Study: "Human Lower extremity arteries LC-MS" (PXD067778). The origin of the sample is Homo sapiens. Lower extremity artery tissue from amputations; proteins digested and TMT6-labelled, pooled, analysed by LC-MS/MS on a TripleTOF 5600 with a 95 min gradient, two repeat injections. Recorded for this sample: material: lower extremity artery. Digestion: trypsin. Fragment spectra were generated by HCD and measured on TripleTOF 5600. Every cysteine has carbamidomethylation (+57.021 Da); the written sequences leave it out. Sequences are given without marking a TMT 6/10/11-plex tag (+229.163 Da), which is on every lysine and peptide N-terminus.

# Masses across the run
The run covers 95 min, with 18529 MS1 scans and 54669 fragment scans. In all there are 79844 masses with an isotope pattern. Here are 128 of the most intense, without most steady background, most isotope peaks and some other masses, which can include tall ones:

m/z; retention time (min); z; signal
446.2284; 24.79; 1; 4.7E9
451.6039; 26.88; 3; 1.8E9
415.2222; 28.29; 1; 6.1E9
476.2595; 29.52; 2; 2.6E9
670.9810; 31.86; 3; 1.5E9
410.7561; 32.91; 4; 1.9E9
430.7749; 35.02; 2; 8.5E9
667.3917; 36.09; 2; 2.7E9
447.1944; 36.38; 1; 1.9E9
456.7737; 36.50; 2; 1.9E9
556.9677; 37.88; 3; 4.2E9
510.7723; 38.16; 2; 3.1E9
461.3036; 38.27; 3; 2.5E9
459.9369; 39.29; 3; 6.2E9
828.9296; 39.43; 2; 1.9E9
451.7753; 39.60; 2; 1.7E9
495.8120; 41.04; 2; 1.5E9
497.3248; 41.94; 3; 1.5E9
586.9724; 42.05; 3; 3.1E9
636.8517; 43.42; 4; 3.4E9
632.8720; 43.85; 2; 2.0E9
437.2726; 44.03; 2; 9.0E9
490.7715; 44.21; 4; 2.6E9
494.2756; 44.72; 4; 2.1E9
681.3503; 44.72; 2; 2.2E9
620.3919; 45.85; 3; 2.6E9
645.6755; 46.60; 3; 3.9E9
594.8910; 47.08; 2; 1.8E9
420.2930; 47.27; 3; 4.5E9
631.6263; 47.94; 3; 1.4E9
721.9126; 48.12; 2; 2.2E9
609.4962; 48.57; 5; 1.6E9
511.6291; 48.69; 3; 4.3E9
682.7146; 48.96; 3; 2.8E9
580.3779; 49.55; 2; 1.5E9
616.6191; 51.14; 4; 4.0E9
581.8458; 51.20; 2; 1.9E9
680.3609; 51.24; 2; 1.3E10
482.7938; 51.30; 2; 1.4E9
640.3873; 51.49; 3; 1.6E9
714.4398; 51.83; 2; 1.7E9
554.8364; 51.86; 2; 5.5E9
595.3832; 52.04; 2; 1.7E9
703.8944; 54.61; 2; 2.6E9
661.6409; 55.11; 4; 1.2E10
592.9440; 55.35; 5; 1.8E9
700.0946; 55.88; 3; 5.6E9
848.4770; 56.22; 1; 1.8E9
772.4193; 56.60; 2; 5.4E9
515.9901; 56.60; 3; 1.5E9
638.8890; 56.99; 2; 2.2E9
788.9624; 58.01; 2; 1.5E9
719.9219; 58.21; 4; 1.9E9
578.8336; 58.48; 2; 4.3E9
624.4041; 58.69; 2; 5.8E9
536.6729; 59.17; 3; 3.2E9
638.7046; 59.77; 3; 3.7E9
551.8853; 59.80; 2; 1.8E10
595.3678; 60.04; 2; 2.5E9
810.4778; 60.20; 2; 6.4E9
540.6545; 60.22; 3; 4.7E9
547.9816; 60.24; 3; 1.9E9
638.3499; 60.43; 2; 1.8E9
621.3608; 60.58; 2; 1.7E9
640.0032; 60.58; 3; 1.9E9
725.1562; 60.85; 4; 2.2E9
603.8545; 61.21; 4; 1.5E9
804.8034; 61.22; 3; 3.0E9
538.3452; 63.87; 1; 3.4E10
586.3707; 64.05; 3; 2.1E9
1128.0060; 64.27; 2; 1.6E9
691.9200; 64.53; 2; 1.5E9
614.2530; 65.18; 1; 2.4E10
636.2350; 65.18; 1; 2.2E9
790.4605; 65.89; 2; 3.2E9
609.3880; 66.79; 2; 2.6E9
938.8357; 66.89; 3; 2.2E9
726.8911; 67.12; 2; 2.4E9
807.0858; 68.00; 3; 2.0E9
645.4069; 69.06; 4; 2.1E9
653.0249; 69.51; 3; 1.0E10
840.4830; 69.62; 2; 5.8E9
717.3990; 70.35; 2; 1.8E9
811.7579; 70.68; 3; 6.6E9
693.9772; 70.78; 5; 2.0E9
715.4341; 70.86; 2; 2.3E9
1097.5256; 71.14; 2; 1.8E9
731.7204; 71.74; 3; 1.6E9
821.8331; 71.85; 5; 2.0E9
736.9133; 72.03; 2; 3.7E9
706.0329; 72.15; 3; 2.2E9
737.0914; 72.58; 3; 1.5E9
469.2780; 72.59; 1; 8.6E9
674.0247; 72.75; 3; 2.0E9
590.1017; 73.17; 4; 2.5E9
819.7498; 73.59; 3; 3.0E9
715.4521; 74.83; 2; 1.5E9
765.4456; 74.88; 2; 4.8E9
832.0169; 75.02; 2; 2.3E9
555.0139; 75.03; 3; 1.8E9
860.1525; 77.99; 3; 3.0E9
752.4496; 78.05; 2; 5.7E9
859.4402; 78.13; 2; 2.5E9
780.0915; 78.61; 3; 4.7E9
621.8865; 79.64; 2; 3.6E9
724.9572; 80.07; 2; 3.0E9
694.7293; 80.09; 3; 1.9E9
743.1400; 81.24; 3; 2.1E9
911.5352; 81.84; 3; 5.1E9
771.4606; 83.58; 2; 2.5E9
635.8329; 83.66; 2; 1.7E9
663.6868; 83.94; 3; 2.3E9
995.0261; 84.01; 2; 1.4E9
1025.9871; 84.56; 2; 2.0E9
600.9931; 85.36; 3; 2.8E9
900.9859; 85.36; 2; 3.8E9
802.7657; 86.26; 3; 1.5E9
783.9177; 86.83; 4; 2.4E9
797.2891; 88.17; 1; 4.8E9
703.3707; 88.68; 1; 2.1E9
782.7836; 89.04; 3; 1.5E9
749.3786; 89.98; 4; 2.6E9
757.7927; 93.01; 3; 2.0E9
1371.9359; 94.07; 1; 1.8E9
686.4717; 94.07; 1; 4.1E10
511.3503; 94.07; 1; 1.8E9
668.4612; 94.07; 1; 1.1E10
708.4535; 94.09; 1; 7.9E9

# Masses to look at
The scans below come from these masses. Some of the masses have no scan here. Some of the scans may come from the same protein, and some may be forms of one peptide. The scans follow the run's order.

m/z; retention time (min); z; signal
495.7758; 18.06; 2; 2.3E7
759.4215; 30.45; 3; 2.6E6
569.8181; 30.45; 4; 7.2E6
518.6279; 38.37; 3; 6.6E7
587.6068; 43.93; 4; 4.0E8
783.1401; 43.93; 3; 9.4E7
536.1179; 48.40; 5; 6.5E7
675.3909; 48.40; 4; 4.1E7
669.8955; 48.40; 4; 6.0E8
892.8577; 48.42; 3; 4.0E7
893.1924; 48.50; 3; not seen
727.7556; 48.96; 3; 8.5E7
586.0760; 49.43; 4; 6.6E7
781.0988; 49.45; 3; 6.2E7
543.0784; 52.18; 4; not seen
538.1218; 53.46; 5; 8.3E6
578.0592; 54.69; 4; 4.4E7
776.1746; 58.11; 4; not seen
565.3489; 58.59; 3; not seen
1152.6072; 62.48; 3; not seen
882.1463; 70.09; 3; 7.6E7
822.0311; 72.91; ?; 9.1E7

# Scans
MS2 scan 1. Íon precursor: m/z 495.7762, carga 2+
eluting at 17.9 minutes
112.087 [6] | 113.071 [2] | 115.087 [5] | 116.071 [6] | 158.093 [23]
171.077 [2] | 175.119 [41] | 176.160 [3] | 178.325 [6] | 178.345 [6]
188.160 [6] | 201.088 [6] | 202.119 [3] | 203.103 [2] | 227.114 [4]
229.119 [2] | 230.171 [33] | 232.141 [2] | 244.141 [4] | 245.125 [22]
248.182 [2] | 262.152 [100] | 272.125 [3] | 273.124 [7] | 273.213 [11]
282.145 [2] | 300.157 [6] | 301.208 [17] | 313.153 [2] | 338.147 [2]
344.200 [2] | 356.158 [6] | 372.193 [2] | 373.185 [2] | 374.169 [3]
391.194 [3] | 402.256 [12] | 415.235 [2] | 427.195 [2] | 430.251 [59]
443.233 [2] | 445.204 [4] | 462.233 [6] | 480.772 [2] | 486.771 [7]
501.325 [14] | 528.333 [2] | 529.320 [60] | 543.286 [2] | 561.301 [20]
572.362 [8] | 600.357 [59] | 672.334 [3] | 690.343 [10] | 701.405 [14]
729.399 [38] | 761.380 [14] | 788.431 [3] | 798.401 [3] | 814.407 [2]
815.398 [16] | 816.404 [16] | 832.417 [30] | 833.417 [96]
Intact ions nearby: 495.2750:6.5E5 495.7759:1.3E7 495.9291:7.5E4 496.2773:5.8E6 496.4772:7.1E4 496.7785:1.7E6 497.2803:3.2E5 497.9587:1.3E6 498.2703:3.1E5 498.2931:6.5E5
Top hit: AEVAESR, probability 99%
Fragment matches:
m/z 112.087: imm R-NH3
m/z 158.093: y1-NH3
m/z 175.119: y1
m/z 201.088: internal-AE
m/z 229.119: internal-EV
m/z 230.171: cleaved tag
m/z 244.141: y2-H2O
m/z 245.125: y2-NH3
m/z 262.152: y2
m/z 273.213: a1
m/z 282.145: internal-EVA-H2O
m/z 300.157: internal-EVA
m/z 301.208: b1
m/z 373.185: y3-H2O
m/z 374.169: y3-NH3
m/z 391.194: y3
m/z 402.256: a2
m/z 430.251: b2
m/z 445.204: y4-NH3
m/z 462.233: y4
m/z 486.771: precursor-H2O++
m/z 501.325: a3
m/z 529.320: b3
m/z 543.286: y5-H2O
m/z 561.301: y5
m/z 572.362: a4
m/z 600.357: b4
m/z 672.334: y6-H2O
m/z 690.343: y6
m/z 701.405: a5
m/z 729.399: b5

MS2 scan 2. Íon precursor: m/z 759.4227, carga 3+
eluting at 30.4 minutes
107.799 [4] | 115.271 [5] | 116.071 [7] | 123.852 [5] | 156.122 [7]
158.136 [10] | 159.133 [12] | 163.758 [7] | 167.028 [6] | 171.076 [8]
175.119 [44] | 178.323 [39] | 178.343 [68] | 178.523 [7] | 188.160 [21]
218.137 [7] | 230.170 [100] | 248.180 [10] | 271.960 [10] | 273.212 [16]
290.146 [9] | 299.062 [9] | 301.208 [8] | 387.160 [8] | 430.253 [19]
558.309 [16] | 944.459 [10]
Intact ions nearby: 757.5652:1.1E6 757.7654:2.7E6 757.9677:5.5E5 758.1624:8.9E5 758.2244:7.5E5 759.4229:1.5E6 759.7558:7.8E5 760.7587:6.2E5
Top hit: AEQAEADKKQAEDR, probability 90%
Fragment matches:
m/z 175.119: y1
m/z 230.170: cleaved tag
m/z 273.212: a1
m/z 290.146: y2
m/z 301.208: b1
m/z 430.253: b2
m/z 558.309: b3
m/z 944.459: b7

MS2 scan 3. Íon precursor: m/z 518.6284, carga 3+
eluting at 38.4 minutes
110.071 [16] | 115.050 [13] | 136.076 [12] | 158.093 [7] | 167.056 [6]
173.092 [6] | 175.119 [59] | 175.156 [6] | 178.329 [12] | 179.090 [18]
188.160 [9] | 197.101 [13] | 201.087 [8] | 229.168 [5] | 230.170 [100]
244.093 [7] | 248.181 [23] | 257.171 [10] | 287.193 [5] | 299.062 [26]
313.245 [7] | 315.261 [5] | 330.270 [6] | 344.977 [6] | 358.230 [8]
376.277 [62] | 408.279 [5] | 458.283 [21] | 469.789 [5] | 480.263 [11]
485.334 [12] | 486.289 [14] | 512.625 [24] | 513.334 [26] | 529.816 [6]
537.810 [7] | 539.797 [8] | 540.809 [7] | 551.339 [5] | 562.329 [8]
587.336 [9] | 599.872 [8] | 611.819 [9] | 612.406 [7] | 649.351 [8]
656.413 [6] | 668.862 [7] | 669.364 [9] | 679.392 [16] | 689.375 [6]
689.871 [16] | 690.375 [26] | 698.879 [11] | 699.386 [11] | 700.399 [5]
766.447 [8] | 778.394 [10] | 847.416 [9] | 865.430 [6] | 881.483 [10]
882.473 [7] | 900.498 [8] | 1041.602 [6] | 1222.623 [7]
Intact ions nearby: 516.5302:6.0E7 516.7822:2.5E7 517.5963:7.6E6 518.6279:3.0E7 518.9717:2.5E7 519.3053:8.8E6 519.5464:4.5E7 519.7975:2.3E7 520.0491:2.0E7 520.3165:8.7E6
Top hit: LDKENAIDR with a sodium ion in place of a proton (+21.982 Da) (unlocalised), probability 45%; or LDKENALDR plus a sodium ion in place of a proton (+21.982 Da), site not determined, probability 45%
Mass alone cannot separate the I and L versions.
Fragment matches for the first candidate:
m/z 158.093: y1-NH3
m/z 175.119: y1
m/z 230.170: cleaved tag
m/z 315.261: a1
m/z 408.279: b3++
m/z 458.283: b2
m/z 512.625: precursor-H2O+++
m/z 539.797: y7-H2O++
m/z 540.809: b5++
m/z 690.375: b8++

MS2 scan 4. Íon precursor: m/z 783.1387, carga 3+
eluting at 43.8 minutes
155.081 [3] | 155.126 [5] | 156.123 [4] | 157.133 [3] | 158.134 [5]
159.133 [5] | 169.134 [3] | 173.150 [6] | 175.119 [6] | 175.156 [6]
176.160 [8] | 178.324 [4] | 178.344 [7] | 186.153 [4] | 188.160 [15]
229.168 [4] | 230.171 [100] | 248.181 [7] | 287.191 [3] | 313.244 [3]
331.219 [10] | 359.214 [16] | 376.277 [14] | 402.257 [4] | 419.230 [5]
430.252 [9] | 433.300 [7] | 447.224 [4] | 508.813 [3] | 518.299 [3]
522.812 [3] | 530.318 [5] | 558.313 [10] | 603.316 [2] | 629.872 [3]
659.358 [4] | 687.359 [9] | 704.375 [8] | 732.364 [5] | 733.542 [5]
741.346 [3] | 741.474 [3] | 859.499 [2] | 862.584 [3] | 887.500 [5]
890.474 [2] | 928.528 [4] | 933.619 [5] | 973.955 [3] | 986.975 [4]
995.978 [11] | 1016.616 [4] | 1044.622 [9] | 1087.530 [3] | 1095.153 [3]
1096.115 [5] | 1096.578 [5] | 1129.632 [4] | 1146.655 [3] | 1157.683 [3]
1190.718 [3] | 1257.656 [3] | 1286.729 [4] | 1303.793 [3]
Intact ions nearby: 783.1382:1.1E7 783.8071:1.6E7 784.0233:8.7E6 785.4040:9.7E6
Top hit: EAQEKLEQAEKK, probability 99%
Fragment matches:
m/z 230.171: cleaved tag
m/z 331.219: a1
m/z 359.214: b1
m/z 376.277: y1
m/z 402.257: a2
m/z 430.252: b2
m/z 522.812: b5++
m/z 530.318: a3
m/z 558.313: b3
m/z 659.358: a4
m/z 687.359: b4
m/z 733.542: y2
m/z 862.584: y3
m/z 933.619: y4
m/z 1016.616: a5
m/z 1044.622: b5
m/z 1157.683: b6
m/z 1190.718: y6
m/z 1286.729: b7
m/z 1303.793: y7

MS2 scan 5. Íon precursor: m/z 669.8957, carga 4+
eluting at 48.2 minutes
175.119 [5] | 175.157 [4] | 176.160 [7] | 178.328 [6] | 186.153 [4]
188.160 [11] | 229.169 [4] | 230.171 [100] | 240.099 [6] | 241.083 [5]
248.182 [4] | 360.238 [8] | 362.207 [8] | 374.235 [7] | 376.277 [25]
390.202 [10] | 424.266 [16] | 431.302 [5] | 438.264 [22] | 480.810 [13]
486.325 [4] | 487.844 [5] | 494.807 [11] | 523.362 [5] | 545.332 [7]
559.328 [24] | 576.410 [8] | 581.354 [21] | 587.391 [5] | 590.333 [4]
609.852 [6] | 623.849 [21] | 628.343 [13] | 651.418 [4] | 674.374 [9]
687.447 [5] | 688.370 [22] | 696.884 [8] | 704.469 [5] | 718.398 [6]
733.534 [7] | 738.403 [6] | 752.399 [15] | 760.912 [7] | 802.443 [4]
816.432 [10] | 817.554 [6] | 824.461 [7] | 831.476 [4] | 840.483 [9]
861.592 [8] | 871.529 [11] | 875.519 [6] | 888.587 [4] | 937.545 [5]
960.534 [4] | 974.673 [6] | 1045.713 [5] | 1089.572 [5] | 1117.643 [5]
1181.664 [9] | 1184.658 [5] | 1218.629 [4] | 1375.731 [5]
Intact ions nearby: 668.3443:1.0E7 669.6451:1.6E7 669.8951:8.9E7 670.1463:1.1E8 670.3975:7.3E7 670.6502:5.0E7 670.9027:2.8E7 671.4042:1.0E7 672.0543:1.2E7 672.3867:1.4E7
Top hit: CKQLEEEQQALQKK, probability 99%
Fragment matches:
m/z 230.171: cleaved tag
m/z 362.207: a1
m/z 374.235: b2++
m/z 376.277: y1
m/z 390.202: b1
m/z 431.302: y3++
m/z 438.264: b3++
m/z 487.844: y4++
m/z 494.807: b4++
m/z 523.362: y5++
m/z 559.328: b5++
m/z 587.391: y6++
m/z 623.849: b6++
m/z 651.418: y7++
m/z 688.370: b7++
m/z 733.534: y2
m/z 752.399: b8++
m/z 816.432: b9++
m/z 861.592: y3
m/z 875.519: b3
m/z 974.673: y4
m/z 1045.713: y5
m/z 1117.643: b5
m/z 1375.731: b7

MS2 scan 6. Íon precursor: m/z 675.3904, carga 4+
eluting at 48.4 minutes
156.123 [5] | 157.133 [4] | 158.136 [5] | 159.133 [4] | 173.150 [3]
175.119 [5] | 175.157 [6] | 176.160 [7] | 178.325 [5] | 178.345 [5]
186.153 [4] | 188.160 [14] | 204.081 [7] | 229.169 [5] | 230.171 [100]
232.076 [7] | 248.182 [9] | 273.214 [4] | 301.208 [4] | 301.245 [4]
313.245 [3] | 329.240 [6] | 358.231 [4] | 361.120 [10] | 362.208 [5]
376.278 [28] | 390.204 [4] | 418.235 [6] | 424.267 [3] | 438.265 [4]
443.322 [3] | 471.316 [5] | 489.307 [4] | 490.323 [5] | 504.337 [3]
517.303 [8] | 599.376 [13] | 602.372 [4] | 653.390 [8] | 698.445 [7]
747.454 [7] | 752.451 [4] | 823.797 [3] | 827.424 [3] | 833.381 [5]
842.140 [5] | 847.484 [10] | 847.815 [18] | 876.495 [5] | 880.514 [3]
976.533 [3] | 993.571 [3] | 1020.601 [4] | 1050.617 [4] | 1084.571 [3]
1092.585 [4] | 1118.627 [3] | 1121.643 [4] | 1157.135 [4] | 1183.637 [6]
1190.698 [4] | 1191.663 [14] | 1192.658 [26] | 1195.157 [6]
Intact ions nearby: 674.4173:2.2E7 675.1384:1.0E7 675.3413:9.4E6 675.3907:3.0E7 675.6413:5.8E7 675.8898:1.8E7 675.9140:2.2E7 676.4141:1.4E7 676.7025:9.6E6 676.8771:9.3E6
Top hit: CKQLEEEQQALQKK and a sodium ion in place of a proton (+21.982 Da), position not fixed by the fragments, probability 40%; or something else, probability 60%
Fragment matches:
m/z 230.171: cleaved tag
m/z 362.208: a1
m/z 376.278: y1
m/z 390.204: b1
m/z 438.265: b3++
m/z 747.454: b2
m/z 827.424: b9++

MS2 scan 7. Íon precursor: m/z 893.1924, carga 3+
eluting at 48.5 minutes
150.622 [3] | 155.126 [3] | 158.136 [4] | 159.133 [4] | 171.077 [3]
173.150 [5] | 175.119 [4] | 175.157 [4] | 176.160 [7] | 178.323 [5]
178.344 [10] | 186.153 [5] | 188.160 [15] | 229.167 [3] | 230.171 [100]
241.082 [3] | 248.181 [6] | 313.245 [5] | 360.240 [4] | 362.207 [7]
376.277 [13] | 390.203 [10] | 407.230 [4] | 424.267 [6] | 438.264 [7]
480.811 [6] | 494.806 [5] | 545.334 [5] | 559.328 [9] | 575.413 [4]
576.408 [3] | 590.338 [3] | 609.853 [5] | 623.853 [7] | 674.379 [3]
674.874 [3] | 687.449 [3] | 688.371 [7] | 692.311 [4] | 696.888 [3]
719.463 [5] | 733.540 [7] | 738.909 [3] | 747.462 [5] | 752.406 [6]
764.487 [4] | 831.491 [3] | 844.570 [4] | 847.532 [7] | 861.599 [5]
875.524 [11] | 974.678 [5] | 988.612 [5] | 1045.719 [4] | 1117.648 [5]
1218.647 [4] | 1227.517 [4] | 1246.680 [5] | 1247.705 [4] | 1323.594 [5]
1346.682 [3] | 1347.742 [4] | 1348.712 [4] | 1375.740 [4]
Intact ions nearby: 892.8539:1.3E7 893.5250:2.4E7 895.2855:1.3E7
Top hit: CKQLEEEQQALQKK as its M+1 isotope, probability 99%
Fragment matches:
m/z 230.171: cleaved tag
m/z 362.207: a1
m/z 376.277: y1
m/z 390.203: b1
m/z 438.264: b3++
m/z 494.806: b4++
m/z 559.328: b5++
m/z 623.853: b6++
m/z 688.371: b7++
m/z 719.463: a2
m/z 733.540: y2
m/z 747.462: b2
m/z 752.406: b8++
m/z 844.570: y3-NH3
m/z 847.532: a3
m/z 861.599: y3
m/z 875.524: b3
m/z 974.678: y4
m/z 988.612: b4
m/z 1045.719: y5
m/z 1117.648: b5
m/z 1246.680: b6
m/z 1347.742: a7
m/z 1375.740: b7

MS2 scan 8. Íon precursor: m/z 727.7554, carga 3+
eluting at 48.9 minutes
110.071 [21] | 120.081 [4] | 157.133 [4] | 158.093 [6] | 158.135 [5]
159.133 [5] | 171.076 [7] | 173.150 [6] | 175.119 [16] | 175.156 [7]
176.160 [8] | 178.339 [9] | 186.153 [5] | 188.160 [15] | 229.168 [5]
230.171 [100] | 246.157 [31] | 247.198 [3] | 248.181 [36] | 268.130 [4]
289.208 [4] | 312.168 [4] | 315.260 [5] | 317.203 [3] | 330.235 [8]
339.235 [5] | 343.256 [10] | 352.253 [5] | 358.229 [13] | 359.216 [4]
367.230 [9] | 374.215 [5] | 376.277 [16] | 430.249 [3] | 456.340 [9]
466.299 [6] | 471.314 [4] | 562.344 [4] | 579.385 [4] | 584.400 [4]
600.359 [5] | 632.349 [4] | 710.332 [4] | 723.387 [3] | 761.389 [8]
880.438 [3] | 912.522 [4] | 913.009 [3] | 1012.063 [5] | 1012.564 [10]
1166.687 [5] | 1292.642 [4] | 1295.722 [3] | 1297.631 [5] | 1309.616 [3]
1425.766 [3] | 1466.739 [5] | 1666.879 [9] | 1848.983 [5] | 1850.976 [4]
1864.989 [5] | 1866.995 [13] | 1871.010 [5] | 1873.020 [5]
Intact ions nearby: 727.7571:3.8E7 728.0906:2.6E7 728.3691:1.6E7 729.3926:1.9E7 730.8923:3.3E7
Top hit: QLEEEQQALQKK with a sodium ion in place of a proton (+21.982 Da); the site is not settled, probability 40%; or something else, probability 60%
Fragment matches:
m/z 230.171: cleaved tag
m/z 330.235: a1
m/z 358.229: b1
m/z 376.277: y1
m/z 471.314: b2
m/z 600.359: b3
m/z 880.438: b5
m/z 912.522: y11++

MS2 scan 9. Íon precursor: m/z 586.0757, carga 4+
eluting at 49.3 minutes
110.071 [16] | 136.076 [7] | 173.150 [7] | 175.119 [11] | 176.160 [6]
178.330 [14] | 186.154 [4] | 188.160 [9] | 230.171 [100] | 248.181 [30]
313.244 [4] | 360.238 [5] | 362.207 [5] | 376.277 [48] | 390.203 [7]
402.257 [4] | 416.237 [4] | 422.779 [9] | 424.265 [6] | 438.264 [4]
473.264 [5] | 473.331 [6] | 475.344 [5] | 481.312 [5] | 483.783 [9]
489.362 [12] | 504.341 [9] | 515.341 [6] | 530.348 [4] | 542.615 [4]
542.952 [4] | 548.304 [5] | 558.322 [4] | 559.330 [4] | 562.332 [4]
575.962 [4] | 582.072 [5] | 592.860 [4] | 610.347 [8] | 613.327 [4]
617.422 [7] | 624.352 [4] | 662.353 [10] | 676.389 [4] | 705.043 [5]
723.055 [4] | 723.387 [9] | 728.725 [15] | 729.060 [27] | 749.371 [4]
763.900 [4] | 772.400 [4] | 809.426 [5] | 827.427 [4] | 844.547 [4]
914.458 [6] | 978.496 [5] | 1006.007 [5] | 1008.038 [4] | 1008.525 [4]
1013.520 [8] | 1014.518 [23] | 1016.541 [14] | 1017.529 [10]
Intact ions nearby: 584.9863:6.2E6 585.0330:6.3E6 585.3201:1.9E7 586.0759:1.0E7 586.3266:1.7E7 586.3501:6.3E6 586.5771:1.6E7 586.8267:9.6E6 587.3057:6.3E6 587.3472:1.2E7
Relative to scan 5, this peptide measures about 335.28 Da lighter. The peaks in common include that scan's b1, b3++, b5++ and y1.
Top hit: CKQLEEEQQALQK, carrying a sodium ion in place of a proton (+21.982 Da) at an undetermined site, probability 90%
Fragment matches:
m/z 230.171: cleaved tag
m/z 362.207: a1
m/z 376.277: y1
m/z 390.203: b1
m/z 438.264: b3++
m/z 504.341: y2
m/z 548.304: y7++
m/z 559.330: b5++
m/z 617.422: y3
m/z 827.427: b9++

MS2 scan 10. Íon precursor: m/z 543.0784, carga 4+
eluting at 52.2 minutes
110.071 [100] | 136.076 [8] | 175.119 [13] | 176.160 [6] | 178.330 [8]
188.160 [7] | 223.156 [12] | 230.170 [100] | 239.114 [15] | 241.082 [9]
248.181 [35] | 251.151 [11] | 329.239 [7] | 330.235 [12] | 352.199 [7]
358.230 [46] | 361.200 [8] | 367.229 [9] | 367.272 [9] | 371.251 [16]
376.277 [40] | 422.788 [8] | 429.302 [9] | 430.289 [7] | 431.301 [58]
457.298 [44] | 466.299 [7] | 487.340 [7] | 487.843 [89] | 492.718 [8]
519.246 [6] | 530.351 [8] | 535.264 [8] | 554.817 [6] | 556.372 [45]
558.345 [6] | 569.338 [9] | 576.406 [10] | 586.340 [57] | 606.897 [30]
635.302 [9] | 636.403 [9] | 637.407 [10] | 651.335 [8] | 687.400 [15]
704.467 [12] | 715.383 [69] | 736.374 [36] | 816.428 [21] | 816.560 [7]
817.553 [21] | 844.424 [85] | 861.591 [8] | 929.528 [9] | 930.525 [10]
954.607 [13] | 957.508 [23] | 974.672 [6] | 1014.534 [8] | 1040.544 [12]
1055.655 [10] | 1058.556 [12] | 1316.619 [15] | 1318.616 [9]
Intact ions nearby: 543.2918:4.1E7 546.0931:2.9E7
Top hit: QVEEELTHLQKK, probability 99%
Fragment matches:
m/z 110.071: imm H
m/z 223.156: internal-HL-CO
m/z 230.170: cleaved tag
m/z 239.114: internal-TH
m/z 251.151: internal-HL
m/z 330.235: a1
m/z 352.199: internal-LTH
m/z 358.230: b1
m/z 367.272: y2++
m/z 371.251: y5+++
m/z 376.277: y1
m/z 422.788: y3-NH3++
m/z 429.302: a2
m/z 431.301: y3++
m/z 457.298: b2
m/z 487.843: y4++
m/z 556.372: y5++
m/z 558.345: a3
m/z 586.340: b3
m/z 606.897: y6++
m/z 715.383: b4
m/z 816.428: a5
m/z 844.424: b5
m/z 861.591: y3
m/z 957.508: b6
m/z 974.672: y4
m/z 1040.544: b7-H2O
m/z 1058.556: b7

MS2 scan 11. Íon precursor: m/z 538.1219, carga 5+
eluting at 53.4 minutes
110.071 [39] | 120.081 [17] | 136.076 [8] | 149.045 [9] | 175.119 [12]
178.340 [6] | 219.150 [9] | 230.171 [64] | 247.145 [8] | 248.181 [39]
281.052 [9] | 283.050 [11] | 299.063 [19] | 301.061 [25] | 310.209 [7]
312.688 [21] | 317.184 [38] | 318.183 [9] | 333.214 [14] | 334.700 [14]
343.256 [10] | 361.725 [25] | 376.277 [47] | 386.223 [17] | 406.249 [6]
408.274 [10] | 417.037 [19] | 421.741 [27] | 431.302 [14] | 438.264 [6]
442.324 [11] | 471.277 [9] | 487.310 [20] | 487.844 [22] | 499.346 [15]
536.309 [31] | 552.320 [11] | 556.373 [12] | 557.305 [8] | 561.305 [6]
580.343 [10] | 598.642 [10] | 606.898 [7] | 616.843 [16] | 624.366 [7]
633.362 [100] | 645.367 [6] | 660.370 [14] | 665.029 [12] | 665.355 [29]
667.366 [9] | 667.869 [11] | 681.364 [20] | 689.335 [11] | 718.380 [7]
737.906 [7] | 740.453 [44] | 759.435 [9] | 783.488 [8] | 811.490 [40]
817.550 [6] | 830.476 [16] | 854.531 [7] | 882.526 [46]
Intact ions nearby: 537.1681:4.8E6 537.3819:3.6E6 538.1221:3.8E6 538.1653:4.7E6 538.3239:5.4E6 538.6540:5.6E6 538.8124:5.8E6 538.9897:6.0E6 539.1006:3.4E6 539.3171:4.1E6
Against scan 10, this peptide measures about 517.29 Da heavier. The peaks in common include scan 10's y1, y3++, y4++, y5++ and y6++.
Top hit: CKQVEEELTHLQKK, probability 98%
Fragment matches:
m/z 110.071: imm H
m/z 230.171: cleaved tag
m/z 376.277: y1
m/z 431.302: y3++
m/z 438.264: b3++
m/z 487.844: y4++
m/z 552.320: b5++
m/z 556.373: y5++
m/z 606.898: y6++
m/z 616.843: b6++
m/z 681.364: b7++
m/z 737.906: b8++

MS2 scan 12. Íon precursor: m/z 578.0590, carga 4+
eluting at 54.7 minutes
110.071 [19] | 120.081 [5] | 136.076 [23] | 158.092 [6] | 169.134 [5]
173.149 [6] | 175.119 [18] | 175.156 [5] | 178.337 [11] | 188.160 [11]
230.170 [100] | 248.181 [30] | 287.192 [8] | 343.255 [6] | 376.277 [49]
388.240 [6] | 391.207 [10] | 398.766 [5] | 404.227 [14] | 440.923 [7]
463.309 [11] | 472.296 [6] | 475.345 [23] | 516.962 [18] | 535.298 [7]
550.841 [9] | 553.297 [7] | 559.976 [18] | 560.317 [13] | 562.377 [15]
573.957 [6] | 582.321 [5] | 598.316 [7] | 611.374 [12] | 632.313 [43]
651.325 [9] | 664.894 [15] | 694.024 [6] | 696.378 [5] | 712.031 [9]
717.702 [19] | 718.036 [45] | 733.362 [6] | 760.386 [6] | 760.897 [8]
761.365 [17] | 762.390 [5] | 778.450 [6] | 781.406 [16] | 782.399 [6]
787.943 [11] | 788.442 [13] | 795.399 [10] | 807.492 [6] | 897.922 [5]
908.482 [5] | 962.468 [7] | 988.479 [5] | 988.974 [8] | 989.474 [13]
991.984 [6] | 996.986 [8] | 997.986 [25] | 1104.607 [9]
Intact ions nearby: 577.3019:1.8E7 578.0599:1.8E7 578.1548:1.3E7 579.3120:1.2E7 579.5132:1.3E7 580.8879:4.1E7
Top hit: no peptide assigned

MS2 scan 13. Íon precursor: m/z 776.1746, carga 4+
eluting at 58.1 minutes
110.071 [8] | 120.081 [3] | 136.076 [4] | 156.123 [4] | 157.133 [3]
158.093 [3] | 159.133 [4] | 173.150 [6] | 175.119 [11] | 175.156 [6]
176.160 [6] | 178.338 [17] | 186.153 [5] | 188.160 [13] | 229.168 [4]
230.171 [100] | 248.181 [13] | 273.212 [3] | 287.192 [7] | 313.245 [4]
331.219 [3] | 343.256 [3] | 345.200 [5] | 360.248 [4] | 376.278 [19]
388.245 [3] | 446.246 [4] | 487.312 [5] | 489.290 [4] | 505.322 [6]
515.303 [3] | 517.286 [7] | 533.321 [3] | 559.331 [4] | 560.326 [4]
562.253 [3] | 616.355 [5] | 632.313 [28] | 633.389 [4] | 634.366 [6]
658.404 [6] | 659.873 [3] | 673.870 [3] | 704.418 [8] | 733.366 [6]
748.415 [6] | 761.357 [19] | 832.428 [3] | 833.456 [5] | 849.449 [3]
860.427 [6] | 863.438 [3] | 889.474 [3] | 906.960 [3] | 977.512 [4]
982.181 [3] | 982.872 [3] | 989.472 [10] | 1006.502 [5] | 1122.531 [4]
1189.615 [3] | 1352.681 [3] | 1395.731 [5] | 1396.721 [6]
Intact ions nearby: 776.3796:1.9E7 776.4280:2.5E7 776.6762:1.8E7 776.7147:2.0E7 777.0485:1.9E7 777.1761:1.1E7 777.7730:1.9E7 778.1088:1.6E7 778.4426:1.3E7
Top hit: GTEDEVEKYSESVKEAQEK, probability 99%
Fragment matches:
m/z 136.076: imm Y
m/z 230.171: cleaved tag
m/z 287.192: b1
m/z 360.248: a2
m/z 376.278: y1
m/z 388.245: b2
m/z 487.312: y2-H2O
m/z 489.290: a3
m/z 505.322: y2
m/z 517.286: b3
m/z 616.355: y3-NH3
m/z 632.313: b4
m/z 633.389: y3
m/z 673.870: b8++
m/z 704.418: y4
m/z 733.366: a5
m/z 761.357: b5
m/z 832.428: a6
m/z 833.456: y5
m/z 860.427: b6
m/z 863.438: b11++
m/z 906.960: b12++
m/z 989.472: b7

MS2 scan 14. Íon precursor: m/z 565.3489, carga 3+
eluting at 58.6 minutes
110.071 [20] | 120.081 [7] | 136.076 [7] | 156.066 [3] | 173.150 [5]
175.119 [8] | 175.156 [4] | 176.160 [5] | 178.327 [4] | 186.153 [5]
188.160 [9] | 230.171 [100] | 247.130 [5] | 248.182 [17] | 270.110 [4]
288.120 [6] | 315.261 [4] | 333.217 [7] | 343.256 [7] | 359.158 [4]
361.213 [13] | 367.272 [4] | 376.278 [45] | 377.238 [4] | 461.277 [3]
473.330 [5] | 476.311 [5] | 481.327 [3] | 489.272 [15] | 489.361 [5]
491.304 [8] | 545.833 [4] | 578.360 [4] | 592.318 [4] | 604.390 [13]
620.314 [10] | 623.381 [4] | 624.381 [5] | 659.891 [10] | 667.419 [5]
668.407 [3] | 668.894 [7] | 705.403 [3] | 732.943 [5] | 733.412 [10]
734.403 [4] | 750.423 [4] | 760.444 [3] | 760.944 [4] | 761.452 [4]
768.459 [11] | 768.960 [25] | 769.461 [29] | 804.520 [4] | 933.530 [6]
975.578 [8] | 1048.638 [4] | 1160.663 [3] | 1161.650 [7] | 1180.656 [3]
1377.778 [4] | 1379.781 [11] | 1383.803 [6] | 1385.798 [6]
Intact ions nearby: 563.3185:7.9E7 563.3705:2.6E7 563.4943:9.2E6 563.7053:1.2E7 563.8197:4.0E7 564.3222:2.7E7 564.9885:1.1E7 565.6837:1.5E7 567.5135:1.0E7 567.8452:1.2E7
Top hit: MQMLKLDK, probability 99%
Fragment matches:
m/z 230.171: cleaved tag
m/z 333.217: a1
m/z 361.213: b1
m/z 376.278: y1
m/z 461.277: a2
m/z 481.327: y4++
m/z 489.272: b2
m/z 491.304: y2
m/z 545.833: b5++
m/z 592.318: a3
m/z 604.390: y3
m/z 620.314: b3
m/z 659.891: b7++
m/z 667.419: y7++

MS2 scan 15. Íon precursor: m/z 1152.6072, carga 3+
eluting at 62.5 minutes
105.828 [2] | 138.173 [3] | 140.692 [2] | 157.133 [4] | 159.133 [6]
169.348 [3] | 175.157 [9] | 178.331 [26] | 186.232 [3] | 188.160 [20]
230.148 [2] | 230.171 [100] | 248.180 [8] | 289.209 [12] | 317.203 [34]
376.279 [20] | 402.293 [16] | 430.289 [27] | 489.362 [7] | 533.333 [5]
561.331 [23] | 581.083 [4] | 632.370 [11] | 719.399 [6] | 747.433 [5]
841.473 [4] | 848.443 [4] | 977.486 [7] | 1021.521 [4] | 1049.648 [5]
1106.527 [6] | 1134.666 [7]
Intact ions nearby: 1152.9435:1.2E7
Top hit: SLMASEEEYSTKEDKYEEEIK as its M+1 isotope, probability 99%
Fragment matches:
m/z 230.171: cleaved tag
m/z 289.209: a1
m/z 317.203: b1
m/z 376.279: y1
m/z 402.293: a2
m/z 430.289: b2
m/z 489.362: y2
m/z 533.333: a3
m/z 561.331: b3
m/z 632.370: b4
m/z 719.399: b5
m/z 848.443: b6
m/z 977.486: b7
m/z 1106.527: b8

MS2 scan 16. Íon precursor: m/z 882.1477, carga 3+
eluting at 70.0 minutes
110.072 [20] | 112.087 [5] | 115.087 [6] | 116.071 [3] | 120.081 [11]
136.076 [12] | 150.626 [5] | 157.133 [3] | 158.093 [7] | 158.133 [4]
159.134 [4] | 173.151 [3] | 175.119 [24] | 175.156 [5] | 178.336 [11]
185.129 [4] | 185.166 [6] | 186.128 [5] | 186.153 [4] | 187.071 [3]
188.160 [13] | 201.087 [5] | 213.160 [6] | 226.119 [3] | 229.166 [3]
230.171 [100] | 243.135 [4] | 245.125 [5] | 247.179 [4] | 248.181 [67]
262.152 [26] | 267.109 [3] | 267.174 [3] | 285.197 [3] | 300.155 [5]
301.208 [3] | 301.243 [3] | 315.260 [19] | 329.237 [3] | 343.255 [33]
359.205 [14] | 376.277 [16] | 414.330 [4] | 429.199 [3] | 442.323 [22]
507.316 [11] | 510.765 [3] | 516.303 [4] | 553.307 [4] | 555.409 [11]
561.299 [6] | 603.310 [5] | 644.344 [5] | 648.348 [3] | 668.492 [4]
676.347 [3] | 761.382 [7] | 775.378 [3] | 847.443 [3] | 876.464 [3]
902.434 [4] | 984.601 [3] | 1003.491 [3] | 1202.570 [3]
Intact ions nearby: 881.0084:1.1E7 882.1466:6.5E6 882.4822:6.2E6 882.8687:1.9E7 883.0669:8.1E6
Top hit: LVILEGELERSEERAEVAESR as its M+1 isotope, probability 90%
Fragment matches:
m/z 112.087: imm R-NH3
m/z 158.093: y1-NH3
m/z 175.119: y1
m/z 230.171: cleaved tag
m/z 245.125: y2-NH3
m/z 262.152: y2
m/z 300.155: internal-LEG
m/z 315.260: a1
m/z 343.255: b1
m/z 414.330: a2
m/z 429.199: internal-LEGE
m/z 442.323: b2
m/z 555.409: b3
m/z 561.299: y5
m/z 668.492: b4
m/z 761.382: y7

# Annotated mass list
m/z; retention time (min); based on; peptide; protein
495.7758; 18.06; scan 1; AEVAESR; a variant or close relative of TPM2
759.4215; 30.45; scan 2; AEQAEADKKQAEDR; TPM2
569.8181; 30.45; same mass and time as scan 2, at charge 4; AEQAEADKKQAEDR; TPM2
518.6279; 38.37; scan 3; LDKENAIDR plus a sodium ion in place of a proton (+21.982 Da), site not determined (I or L uncertain); TPM2 (or a close relative)
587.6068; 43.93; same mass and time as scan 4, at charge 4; EAQEKLEQAEKK; TPM2
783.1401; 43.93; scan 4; EAQEKLEQAEKK; TPM2
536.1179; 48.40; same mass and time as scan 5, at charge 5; CKQLEEEQQALQKK; TPM2
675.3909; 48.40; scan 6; CKQLEEEQQALQKK with a sodium ion in place of a proton (+21.982 Da) (unlocalised) (only a guess); TPM2, if the peptide is right
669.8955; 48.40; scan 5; CKQLEEEQQALQKK; TPM2
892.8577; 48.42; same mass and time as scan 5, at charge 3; CKQLEEEQQALQKK; TPM2
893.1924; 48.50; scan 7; CKQLEEEQQALQKK as its M+1 isotope; TPM2
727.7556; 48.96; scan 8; QLEEEQQALQKK + a sodium ion in place of a proton (+21.982 Da) (site open) (only a guess); TPM2, if the peptide is right
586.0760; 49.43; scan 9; CKQLEEEQQALQK with a sodium ion in place of a proton (+21.982 Da); the site is not settled; TPM2
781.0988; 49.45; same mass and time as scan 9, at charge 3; CKQLEEEQQALQK + a sodium ion in place of a proton (+21.982 Da) (site open); TPM2
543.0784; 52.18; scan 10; QVEEELTHLQKK; a variant or close relative of TPM2
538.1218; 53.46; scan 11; CKQVEEELTHLQKK; a variant or close relative of TPM2
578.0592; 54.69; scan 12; unknown; -
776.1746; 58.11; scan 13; GTEDEVEKYSESVKEAQEK; TPM2
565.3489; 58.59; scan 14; MQMLKLDK; TPM2 (or a close relative)
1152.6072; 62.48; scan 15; SLMASEEEYSTKEDKYEEEIK as its M+1 isotope; a variant or close relative of TPM2
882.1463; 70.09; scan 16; LVILEGELERSEERAEVAESR as its M+1 isotope; a variant or close relative of TPM2
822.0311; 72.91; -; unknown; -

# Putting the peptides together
- Scans 1, 2, 3, 4, 5, 7, 9, 10, 11, 13, 14, 15 and 16: 12 peptides of Tropomyosin beta chain (TPM2, P07951) or of its close relatives. Scans 6 and 8 may belong here too.